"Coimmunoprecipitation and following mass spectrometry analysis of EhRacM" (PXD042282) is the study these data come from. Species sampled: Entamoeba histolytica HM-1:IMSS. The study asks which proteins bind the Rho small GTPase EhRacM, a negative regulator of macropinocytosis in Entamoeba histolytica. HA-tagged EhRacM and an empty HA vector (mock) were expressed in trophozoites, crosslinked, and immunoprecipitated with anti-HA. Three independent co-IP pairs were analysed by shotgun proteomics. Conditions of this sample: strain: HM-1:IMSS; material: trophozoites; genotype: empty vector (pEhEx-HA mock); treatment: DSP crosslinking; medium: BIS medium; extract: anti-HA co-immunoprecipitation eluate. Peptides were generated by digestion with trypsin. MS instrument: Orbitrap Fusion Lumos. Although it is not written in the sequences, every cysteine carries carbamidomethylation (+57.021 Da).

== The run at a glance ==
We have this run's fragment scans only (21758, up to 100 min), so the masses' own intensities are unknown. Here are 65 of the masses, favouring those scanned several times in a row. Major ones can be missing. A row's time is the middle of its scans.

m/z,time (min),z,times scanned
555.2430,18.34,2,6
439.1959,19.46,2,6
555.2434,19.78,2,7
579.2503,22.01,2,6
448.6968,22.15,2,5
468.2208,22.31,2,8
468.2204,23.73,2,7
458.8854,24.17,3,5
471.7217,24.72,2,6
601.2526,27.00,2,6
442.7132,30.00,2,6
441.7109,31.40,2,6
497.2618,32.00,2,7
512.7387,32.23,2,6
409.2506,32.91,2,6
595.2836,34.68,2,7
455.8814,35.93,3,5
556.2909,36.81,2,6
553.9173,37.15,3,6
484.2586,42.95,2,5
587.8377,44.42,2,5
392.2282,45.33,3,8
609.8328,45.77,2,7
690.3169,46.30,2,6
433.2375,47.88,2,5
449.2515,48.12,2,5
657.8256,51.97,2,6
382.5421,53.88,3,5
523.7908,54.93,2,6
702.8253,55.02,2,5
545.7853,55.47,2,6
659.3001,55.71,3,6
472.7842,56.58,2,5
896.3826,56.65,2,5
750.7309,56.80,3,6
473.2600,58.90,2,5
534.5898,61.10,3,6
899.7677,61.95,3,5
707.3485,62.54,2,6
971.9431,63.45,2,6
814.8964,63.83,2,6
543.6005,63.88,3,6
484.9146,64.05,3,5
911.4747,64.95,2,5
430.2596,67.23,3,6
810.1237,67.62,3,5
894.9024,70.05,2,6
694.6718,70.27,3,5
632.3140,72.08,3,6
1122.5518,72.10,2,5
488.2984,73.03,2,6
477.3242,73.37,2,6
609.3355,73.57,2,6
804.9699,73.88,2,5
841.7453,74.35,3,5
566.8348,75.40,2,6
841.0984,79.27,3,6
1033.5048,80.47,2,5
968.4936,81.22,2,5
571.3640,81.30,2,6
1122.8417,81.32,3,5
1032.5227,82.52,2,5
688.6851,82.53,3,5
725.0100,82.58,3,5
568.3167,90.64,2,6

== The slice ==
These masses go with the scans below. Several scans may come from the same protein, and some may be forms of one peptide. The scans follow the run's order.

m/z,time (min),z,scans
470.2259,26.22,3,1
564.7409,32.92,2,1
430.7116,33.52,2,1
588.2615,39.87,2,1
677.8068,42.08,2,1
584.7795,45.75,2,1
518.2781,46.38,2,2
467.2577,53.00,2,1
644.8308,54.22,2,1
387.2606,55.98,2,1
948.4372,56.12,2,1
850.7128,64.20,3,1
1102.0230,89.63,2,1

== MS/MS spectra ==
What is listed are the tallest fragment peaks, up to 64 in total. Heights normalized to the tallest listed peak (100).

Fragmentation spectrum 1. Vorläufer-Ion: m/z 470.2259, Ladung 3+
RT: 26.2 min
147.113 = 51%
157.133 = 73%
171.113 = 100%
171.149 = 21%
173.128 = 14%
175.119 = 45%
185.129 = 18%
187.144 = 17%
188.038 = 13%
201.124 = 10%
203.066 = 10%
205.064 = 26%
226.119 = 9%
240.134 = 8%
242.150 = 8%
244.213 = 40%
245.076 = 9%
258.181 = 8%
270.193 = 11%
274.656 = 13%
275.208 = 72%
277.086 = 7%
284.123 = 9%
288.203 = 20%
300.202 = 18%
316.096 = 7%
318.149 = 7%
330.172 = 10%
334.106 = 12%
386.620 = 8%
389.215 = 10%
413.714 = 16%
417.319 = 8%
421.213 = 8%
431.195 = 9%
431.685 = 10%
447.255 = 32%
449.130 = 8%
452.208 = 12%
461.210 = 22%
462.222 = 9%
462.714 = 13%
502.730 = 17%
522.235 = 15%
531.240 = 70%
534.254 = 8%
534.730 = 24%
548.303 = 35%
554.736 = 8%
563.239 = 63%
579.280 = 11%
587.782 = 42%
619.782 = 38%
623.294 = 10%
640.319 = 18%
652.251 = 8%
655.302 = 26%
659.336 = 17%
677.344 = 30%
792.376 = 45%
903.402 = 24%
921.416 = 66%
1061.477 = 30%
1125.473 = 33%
Fragment matches: 171.113 (b2), 157.133 (internal AL-CO), 275.208 (y2), 531.240 (y10-CH4SO²⁺), 921.416 (y8), 563.239 (y10²⁺), 147.113 (y1), 792.376 (y7), 587.782 (y11-CH4SO²⁺), 619.782 (y11²⁺), 548.303 (y5), 1125.473 (y10), 447.255 (y4), 677.344 (y6), 1061.477 (y10-CH4SO), 205.064 (internal GM[+15.9949]), 655.302 (y12²⁺), 534.730 (y9²⁺), 903.402 (y8-H2O), 461.210 (y8²⁺), 185.129 (internal AL), 502.730 (y9-CH4SO²⁺), 659.336 (y6-H2O), 274.656 (y5²⁺), 334.106 (internal GM[+15.9949]E), 452.208 (y8-H2O²⁺), 330.172 (y6-H2O²⁺), 245.076 (internal ED), 449.130 (internal GM[+15.9949]ED), 258.181 (y2-NH3), 242.150 (internal ALG), 318.149 (internal LGM[+15.9949]), 277.086 (internal M[+15.9949]E), 316.096 (internal GM[+15.9949]E-H2O)
Putative IDs: {"VALGM[+15.9949]EDETGDKK": "confident"}

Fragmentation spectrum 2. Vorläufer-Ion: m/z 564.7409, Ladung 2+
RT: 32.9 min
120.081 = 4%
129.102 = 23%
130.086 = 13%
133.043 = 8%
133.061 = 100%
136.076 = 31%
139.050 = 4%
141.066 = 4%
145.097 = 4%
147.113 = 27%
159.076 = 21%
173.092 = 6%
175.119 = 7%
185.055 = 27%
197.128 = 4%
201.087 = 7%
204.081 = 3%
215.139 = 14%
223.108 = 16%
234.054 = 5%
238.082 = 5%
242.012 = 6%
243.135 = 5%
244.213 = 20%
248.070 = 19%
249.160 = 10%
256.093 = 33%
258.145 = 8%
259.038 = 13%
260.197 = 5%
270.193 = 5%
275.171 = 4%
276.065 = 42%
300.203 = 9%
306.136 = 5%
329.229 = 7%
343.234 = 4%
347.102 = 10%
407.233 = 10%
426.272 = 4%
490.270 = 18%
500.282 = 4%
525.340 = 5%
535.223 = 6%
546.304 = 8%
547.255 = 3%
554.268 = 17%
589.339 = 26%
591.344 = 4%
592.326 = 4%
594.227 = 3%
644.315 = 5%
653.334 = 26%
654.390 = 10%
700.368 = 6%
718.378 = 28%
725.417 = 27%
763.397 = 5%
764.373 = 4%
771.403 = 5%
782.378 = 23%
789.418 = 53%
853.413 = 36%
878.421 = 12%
Fragment matches: 789.418 (y7-CH4SO), 276.065 (b2), 853.413 (y7), 718.378 (y6-CH4SO), 147.113 (y1), 589.339 (y5-CH4SO), 653.334 (y5), 129.102 (y1-H2O), 782.378 (y6), 248.070 (a2), 490.270 (y4-CH4SO), 554.268 (y4), 130.086 (y1-NH3), 347.102 (b3), 407.233 (y3), 133.043 (C(cam) immonium), 260.197 (y2), 764.373 (y6-H2O), 343.234 (y3-CH4SO)
Putative IDs: {"DCAEVM[+15.9949]M[+15.9949]IK": "confident"}

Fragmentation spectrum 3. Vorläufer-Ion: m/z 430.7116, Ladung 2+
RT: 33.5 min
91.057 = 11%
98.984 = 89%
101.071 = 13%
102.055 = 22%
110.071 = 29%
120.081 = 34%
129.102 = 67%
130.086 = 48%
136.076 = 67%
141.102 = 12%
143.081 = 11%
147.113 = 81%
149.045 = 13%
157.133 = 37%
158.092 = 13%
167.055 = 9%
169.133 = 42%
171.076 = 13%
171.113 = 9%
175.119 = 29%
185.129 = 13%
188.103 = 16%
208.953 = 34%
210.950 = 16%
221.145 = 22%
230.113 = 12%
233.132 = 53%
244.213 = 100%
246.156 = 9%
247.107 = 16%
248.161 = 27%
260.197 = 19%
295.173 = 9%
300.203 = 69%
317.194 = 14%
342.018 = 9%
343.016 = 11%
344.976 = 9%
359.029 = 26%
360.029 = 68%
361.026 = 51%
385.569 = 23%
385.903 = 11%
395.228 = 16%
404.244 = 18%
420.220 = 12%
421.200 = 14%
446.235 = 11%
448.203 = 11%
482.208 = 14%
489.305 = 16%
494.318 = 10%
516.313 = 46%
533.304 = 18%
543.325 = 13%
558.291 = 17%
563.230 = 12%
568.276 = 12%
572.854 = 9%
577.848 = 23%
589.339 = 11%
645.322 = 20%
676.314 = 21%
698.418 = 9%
Fragment matches: 147.113 (y1), 136.076 (Y immonium), 129.102 (y1-H2O), 130.086 (y1-NH3), 120.081 (F immonium), 248.161 (y2), 645.322 (y5), 558.291 (y4), 188.103 (a2), 395.228 (y3)
Putative IDs: {"NTSYFTK": "confident"}

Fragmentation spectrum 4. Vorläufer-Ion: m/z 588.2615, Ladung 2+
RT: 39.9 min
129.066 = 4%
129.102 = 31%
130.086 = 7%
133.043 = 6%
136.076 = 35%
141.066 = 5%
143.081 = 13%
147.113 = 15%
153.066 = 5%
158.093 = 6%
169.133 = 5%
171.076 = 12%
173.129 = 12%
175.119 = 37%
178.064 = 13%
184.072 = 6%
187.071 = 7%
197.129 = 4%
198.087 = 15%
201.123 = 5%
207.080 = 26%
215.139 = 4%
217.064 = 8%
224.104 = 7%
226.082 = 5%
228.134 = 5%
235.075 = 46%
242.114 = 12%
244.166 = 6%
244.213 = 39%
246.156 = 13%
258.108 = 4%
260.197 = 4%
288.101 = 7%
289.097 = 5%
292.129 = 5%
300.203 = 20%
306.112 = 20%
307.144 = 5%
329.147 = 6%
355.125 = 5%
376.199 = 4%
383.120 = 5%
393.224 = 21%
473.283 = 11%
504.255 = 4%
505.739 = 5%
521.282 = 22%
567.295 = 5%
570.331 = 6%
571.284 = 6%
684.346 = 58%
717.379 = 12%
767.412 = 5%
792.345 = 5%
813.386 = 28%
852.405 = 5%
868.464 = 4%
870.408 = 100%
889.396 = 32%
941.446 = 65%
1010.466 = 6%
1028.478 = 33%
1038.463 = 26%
Fragment matches: 870.408 (y7), 941.446 (y8), 684.346 (y5), 235.075 (b2), 175.119 (y1), 136.076 (Y immonium), 1028.478 (y9), 813.386 (y6), 207.080 (a2), 521.282 (y4), 393.224 (y3), 306.112 (b3), 246.156 (y2), 171.076 (b2-CH4SO), 242.114 (b3-CH4SO), 217.064 (b2-H2O), 187.071 (internal GE), 288.101 (b3-H2O), 158.093 (y1-NH3), 1010.466 (y9-H2O), 292.129 (internal YQ), 505.739 (y9-H2O²⁺), 852.405 (y7-H2O), 504.255 (y4-NH3), 258.108 (internal AGE), 376.199 (y3-NH3), 129.066 (internal AG)
Putative IDs: {"M[+15.9949]SAGEYQFAR": "confident"}

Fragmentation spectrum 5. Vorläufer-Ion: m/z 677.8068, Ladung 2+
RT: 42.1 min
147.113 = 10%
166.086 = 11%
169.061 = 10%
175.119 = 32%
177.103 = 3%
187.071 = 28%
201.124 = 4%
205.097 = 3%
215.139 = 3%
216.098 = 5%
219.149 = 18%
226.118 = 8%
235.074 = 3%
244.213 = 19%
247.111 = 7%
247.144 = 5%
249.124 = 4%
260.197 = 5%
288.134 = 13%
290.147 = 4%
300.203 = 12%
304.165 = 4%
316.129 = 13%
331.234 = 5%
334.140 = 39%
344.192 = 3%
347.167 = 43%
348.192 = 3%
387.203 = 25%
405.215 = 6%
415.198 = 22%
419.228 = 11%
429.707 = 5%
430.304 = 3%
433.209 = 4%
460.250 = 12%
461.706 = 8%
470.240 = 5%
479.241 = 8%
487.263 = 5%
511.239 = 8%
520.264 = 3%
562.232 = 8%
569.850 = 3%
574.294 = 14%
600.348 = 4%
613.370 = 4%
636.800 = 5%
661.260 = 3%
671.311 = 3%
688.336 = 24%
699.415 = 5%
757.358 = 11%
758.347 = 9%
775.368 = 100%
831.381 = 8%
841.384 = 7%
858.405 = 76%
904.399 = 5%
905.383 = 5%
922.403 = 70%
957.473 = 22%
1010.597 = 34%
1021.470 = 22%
Fragment matches: 775.368 (y7), 858.405 (y8-CH4SO), 922.403 (y8), 347.167 (y3), 334.140 (b3), 175.119 (y1), 187.071 (b2), 688.336 (y6), 957.473 (y9-CH4SO), 1021.470 (y9), 415.198 (b4-H2O), 219.149 (internal FV-CO), 574.294 (y5), 316.129 (b3-H2O), 460.250 (y4), 757.358 (y7-H2O), 169.061 (b2-H2O), 758.347 (y7-NH3), 461.706 (y8²⁺), 511.239 (y9²⁺), 562.232 (b5-H2O), 479.241 (y9-CH4SO²⁺), 247.111 (internal VM[+15.9949]), 405.215 (a4), 904.399 (y8-H2O), 905.383 (y8-NH3), 247.144 (internal FV), 429.707 (y8-CH4SO²⁺), 290.147 (y2), 433.209 (b4), 304.165 (internal GFV), 205.097 (internal GF), 177.103 (internal GF-CO), 235.074 (internal M[+15.9949]S), 671.311 (y6-NH3)
Putative IDs: {"EGFVM[+15.9949]SNNIGDR": "confident"}

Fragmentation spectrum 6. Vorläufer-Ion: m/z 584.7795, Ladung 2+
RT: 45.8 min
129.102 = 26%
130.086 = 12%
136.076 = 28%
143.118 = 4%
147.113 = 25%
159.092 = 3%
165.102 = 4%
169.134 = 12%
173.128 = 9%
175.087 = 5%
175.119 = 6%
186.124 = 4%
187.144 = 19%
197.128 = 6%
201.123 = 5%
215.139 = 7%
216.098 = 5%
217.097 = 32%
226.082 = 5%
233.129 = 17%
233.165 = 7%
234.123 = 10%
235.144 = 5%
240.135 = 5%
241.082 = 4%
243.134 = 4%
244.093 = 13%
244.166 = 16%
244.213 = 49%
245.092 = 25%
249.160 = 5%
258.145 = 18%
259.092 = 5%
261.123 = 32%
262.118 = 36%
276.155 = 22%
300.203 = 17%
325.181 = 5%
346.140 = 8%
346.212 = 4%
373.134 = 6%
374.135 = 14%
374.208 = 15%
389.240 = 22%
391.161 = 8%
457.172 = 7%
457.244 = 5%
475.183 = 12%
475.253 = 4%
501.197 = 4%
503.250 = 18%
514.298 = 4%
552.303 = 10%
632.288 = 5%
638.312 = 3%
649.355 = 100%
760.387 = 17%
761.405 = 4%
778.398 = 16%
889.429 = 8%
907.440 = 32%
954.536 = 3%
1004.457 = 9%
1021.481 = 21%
Fragment matches: 649.355 (y5), 262.118 (b2), 261.123 (internal PY), 907.440 (y7), 136.076 (Y immonium), 129.102 (y1-H2O), 147.113 (y1), 245.092 (b2-NH3), 389.240 (y3), 276.155 (y2), 1021.481 (y8), 258.145 (y2-H2O), 503.250 (internal EPYI), 760.387 (y6-H2O), 233.129 (internal PY-CO), 778.398 (y6), 374.208 (internal PYI), 374.135 (b3-NH3), 244.093 (internal NE), 130.086 (y1-NH3), 234.123 (a2), 552.303 (y4), 1004.457 (y8-NH3), 391.161 (b3), 889.429 (y7-H2O), 215.139 (internal IE-CO), 373.134 (internal NEE), 325.181 (y5²⁺), 216.098 (internal NE-CO), 259.092 (internal EE), 226.082 (internal NE-H2O), 243.134 (internal IE), 241.082 (internal EE-H2O)
Putative IDs: {"FNEEPYIEK": "confident"}

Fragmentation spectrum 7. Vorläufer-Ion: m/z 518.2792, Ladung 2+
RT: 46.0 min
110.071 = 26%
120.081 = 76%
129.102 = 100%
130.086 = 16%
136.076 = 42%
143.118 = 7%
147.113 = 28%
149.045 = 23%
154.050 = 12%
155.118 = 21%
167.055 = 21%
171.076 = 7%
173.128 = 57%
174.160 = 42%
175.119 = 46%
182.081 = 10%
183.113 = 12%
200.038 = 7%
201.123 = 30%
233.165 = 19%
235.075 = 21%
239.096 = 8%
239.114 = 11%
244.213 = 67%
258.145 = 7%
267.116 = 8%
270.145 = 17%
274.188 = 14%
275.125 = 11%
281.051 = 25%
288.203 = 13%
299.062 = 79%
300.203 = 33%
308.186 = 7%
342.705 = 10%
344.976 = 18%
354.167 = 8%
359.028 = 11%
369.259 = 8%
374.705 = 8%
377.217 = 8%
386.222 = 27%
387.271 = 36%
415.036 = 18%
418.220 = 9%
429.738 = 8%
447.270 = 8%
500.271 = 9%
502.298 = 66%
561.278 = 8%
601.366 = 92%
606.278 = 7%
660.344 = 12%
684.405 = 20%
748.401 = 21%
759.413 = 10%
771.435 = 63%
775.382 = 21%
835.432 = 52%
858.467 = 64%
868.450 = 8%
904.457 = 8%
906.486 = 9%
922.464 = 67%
Fragment matches: 601.366 (y5), 922.464 (y8), 502.298 (y4), 858.467 (y8-CH4SO), 771.435 (y7-CH4SO), 173.128 (a2), 835.432 (y7), 175.119 (y1), 387.271 (y3), 201.123 (b2), 386.222 (y7-CH4SO²⁺), 748.401 (y6), 684.405 (y6-CH4SO), 270.145 (b3-H2O), 274.188 (y2), 183.113 (b2-H2O), 342.705 (y6-CH4SO²⁺), 418.220 (y7²⁺), 369.259 (y3-H2O), 374.705 (y6²⁺), 904.457 (y8-H2O)
Putative IDs: {"LSSM[+15.9949]VDLVR": "confident"}
Probable second peptide in the scan: KFVVGGNWK (2+), giving 147.113 (y1), 561.278 (y5), 660.344 (y6), 759.413 (y7), 906.486 (y8)

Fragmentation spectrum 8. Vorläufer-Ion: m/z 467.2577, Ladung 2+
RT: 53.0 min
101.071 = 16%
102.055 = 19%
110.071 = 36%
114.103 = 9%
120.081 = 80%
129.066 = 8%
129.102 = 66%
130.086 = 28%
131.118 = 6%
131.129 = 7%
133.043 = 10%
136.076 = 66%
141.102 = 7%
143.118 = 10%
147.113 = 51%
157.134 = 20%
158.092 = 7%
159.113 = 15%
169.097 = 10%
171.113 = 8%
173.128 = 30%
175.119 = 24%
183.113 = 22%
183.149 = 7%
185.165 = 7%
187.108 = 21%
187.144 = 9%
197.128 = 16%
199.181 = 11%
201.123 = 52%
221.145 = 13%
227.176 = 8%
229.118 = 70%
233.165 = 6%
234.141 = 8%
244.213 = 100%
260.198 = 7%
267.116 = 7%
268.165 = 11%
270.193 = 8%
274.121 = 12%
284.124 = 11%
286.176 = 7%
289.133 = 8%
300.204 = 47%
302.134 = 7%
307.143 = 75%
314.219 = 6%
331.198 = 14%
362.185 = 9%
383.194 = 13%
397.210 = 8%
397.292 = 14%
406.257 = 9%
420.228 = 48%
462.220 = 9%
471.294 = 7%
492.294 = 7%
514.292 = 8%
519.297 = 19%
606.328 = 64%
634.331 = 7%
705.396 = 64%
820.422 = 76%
Fragment matches: 820.422 (y7), 307.143 (y2), 229.118 (b2), 129.102 (y1-H2O), 705.396 (y6), 606.328 (y5), 201.123 (a2), 147.113 (y1), 420.228 (y3), 130.086 (y1-NH3), 519.297 (y4), 284.124 (internal DVS-H2O), 268.165 (internal VSV-H2O), 133.043 (C(cam) immonium), 397.210 (b4-H2O), 289.133 (y2-H2O), 514.292 (b5), 286.176 (internal VSV), 302.134 (internal DVS)
Putative IDs: {"IDVSVLCK": "confident"}

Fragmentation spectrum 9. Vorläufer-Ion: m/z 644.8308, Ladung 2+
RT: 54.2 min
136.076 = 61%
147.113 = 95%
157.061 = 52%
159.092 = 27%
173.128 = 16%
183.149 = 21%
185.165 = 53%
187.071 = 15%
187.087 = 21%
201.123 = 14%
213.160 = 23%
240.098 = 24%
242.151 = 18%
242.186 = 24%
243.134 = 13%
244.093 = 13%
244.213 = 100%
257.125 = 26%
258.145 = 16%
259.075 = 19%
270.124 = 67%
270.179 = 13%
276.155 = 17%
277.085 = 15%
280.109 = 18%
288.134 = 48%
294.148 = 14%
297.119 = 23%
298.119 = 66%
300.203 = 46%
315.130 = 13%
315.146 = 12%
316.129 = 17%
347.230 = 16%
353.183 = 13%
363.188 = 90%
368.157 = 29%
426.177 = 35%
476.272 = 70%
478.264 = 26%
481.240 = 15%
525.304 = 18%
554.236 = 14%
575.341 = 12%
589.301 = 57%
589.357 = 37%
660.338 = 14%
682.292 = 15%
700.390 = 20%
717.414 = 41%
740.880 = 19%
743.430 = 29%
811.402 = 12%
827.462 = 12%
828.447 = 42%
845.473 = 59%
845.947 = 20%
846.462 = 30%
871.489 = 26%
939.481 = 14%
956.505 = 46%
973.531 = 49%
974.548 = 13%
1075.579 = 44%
Fragment matches: 147.113 (y1), 363.188 (y3), 476.272 (y4), 298.119 (b2-H2O), 845.473 (y7), 973.531 (y8), 288.134 (a2), 956.505 (y8-NH3), 828.447 (y7-NH3), 717.414 (y6), 589.357 (y5), 426.177 (b3-H2O), 159.092 (W immonium), 257.125 (internal QQ), 478.264 (y8-H2O²⁺), 700.390 (y6-NH3), 242.151 (internal QI), 316.129 (b2), 276.155 (y2), 258.145 (y2-H2O), 173.128 (internal LS-CO), 682.292 (b5-H2O), 554.236 (b4-H2O), 201.123 (internal LS), 315.146 (internal WQ), 827.462 (y7-H2O)
Putative IDs: {"EWQQQILSEK": "confident"}

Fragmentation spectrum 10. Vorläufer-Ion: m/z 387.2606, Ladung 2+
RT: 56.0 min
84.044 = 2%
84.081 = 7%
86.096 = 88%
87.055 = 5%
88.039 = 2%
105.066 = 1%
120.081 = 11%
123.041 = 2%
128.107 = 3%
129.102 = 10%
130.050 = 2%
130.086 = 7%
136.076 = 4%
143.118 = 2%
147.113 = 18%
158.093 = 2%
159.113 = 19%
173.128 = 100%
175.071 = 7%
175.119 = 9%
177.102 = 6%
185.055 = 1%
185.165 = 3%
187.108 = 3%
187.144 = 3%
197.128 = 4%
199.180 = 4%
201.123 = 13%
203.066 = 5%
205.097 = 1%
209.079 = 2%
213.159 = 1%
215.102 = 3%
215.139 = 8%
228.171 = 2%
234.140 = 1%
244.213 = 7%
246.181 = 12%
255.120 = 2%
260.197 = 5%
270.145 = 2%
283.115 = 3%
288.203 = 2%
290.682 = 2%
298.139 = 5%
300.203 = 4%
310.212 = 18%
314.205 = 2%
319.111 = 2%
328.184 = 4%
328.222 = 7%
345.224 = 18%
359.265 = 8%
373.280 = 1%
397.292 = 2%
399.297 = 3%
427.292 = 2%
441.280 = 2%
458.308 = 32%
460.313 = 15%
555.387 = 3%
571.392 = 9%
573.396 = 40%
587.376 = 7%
Fragment matches: 173.128 (a2), 86.096 (L/I immonium), 573.396 (y5), 310.212 (internal IIT-H2O), 147.113 (y1), 460.313 (y4), 201.123 (b2), 246.181 (y2), 129.102 (y1-H2O), 359.265 (y3), 215.139 (internal IT), 84.081 (K-NH3 immonium), 130.086 (y1-NH3), 328.222 (internal IIT), 197.128 (internal IT-H2O), 555.387 (y5-H2O), 185.165 (internal LV-CO), 187.144 (internal IT-CO), 427.292 (internal ITLV), 314.205 (b3), 228.171 (y2-H2O), 213.159 (internal LV)
Putative IDs: {"SIITLVK": "probable"}

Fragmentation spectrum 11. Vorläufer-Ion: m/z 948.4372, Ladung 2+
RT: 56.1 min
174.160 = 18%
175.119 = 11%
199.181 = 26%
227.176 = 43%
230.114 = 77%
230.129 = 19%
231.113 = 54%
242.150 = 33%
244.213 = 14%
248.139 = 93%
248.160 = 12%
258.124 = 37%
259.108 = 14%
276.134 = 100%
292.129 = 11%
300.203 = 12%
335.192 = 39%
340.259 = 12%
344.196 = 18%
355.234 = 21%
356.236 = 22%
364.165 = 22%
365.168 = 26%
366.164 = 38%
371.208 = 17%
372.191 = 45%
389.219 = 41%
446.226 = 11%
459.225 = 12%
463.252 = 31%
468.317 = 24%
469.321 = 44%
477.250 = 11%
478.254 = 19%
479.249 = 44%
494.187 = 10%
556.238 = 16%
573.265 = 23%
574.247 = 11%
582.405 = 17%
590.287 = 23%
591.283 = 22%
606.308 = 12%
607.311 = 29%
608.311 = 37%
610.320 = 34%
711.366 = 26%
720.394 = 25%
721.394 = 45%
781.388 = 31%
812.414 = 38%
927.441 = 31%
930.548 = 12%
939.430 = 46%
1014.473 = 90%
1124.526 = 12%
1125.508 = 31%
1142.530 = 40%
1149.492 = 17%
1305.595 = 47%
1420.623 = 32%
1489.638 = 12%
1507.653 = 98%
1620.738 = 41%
Fragment matches: 276.134 (b2), 1507.653 (y13), 248.139 (a2), 1014.473 (y9), 1305.595 (y11), 939.430 (p-H2O²⁺), 372.191 (b3-NH3), 1620.738 (y14), 389.219 (b3), 1142.530 (y10), 335.192 (y3), 812.414 (y7), 258.124 (b2-H2O), 610.320 (y5), 1420.623 (y12), 1125.508 (y10-NH3), 927.441 (y8), 463.252 (y4), 711.366 (y6), 573.265 (b5-H2O), 591.283 (b5), 371.208 (b3-H2O), 259.108 (b2-NH3), 1489.638 (y13-H2O), 1124.526 (y10-H2O), 459.225 (b4-NH3), 248.160 (y2), 574.247 (b5-NH3), 292.129 (internal YQ), 446.226 (y4-NH3), 494.187 (internal SDYQ)
Putative IDs: {"QFISDYQSDTTFQSTK": "confident"}

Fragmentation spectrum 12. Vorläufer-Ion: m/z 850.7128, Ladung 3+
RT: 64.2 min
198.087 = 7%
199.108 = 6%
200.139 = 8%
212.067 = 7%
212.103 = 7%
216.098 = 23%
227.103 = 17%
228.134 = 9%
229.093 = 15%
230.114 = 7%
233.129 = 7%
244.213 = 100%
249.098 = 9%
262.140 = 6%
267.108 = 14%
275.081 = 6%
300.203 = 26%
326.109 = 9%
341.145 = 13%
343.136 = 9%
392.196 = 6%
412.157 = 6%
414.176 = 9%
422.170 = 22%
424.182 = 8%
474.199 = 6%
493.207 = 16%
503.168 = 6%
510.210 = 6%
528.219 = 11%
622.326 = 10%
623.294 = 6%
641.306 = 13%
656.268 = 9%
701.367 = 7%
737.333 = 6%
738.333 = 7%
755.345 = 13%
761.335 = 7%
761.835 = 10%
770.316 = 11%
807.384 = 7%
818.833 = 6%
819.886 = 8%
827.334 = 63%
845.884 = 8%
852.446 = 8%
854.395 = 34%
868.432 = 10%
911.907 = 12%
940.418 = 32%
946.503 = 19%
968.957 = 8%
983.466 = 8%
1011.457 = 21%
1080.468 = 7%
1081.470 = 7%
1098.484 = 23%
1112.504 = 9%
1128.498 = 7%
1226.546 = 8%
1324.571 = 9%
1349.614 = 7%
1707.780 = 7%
Fragment matches: 827.334 (y7), 940.418 (y8), 216.098 (internal NT), 1098.484 (b9), 422.170 (y3), 1011.457 (y9), 227.103 (internal PE), 493.207 (y4), 267.108 (b2), 341.145 (internal PEN), 755.345 (b6), 641.306 (b5), 528.219 (b4), 770.316 (y6), 761.835 (b13-H2O²⁺ 13C), 868.432 (b7), 1112.504 (y10), 249.098 (b2-H2O), 656.268 (y5), 228.134 (internal NI), 1324.571 (b11), 414.176 (b3), 1226.546 (y11), 200.139 (internal NI-CO), 983.466 (b8), 1081.470 (b9-H2O 13C), 198.087 (internal NT-H2O), 1080.468 (b9-H2O), 761.335 (b13-H2O²⁺), 199.108 (internal PE-CO), 623.294 (b5-H2O), 510.210 (b4-H2O), 262.140 (y2), 737.333 (b6-H2O)
Putative IDs: {"EHFNINIDDPENTAIGNYACDK": "confident"}

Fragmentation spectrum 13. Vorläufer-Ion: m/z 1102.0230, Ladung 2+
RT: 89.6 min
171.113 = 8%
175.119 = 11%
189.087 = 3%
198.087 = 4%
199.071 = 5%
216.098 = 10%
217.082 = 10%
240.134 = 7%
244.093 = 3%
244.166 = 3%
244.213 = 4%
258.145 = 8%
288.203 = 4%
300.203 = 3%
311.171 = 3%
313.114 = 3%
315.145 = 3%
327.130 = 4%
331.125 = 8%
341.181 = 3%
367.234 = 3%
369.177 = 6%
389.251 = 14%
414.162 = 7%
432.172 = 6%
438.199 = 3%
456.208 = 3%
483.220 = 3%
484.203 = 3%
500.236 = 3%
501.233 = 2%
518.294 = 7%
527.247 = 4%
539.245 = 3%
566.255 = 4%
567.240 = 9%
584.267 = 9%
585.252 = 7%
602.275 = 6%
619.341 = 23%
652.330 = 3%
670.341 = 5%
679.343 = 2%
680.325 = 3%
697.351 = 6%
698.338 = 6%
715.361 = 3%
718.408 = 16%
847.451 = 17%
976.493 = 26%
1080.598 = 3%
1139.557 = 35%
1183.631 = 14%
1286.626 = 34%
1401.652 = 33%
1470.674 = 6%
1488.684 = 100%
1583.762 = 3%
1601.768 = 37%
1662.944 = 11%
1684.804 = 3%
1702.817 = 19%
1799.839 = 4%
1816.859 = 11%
Fragment matches: 1488.684 (y12), 1601.768 (y13), 1139.557 (y9), 1286.626 (y10), 1401.652 (y11), 976.493 (y8), 619.341 (y5), 1702.817 (y14), 847.451 (y7), 718.408 (y6), 389.251 (y3), 175.119 (y1), 1816.859 (y15), 217.082 (internal SE), 216.098 (internal NT), 584.267 (b6-H2O), 331.125 (internal SEN), 258.145 (b3), 171.113 (b2), 240.134 (b3-H2O), 585.252 (b6-NH3), 518.294 (y4), 369.177 (b4-H2O), 432.172 (internal SENT), 697.351 (b7-H2O), 602.275 (b6), 1470.674 (y12-H2O), 698.338 (b7-NH3), 199.071 (internal SE-H2O), 288.203 (y2), 198.087 (internal NT-H2O), 1799.839 (y15-NH3), 715.361 (b7), 484.203 (b5-NH3), 244.093 (internal EN), 1684.804 (y14-H2O), 313.114 (internal SEN-H2O), 189.087 (internal SE-CO), 483.220 (b5-H2O), 1583.762 (y13-H2O), 501.233 (b5)
Putative IDs: {"GLSENTLSDFYEEVTETLR": "confident"}

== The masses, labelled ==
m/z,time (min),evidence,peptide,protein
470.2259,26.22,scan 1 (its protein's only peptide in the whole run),VALGM[+15.9949]EDETGDKK,small monomeric GTPase (C4M1G5) (rests on one peptide)
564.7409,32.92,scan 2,DCAEVM[+15.9949]M[+15.9949]IK,Uncharacterized protein (C4LSH1)
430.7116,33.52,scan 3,NTSYFTK,Uncharacterized protein (C4LSH1)
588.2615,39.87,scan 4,M[+15.9949]SAGEYQFAR,Uncharacterized protein (C4LSH1)
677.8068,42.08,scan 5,EGFVM[+15.9949]SNNIGDR,Uncharacterized protein (C4LSH1)
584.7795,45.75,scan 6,FNEEPYIEK,Uncharacterized protein (C4LSH1)
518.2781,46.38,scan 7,LSSM[+15.9949]VDLVR,Uncharacterized protein (C4LSH1)
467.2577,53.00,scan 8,IDVSVLCK,Uncharacterized protein (C4LSH1)
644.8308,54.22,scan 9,EWQQQILSEK,Uncharacterized protein (C4LSH1)
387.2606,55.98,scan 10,SIITLVK,Uncharacterized protein (C4LSH1)
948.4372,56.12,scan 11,QFISDYQSDTTFQSTK,Uncharacterized protein (C4LSH1)
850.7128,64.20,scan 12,EHFNINIDDPENTAIGNYACDK,Uncharacterized protein (C4LSH1)
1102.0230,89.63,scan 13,GLSENTLSDFYEEVTETLR,Uncharacterized protein (C4LSH1)

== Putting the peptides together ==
- Scans 2, 3, 4, 5, 6, 7, 8, 9, 10, 11, 12 and 13: 12 peptides of Uncharacterized protein (EHI_151280, C4LSH1). These scans cover residues 11-26, 35-41, 61-72, 98-119, 150-156, 176-185, 241-249, 268-275, 296-314, 317-325, 389-398 and 563-571 of its 599 residues.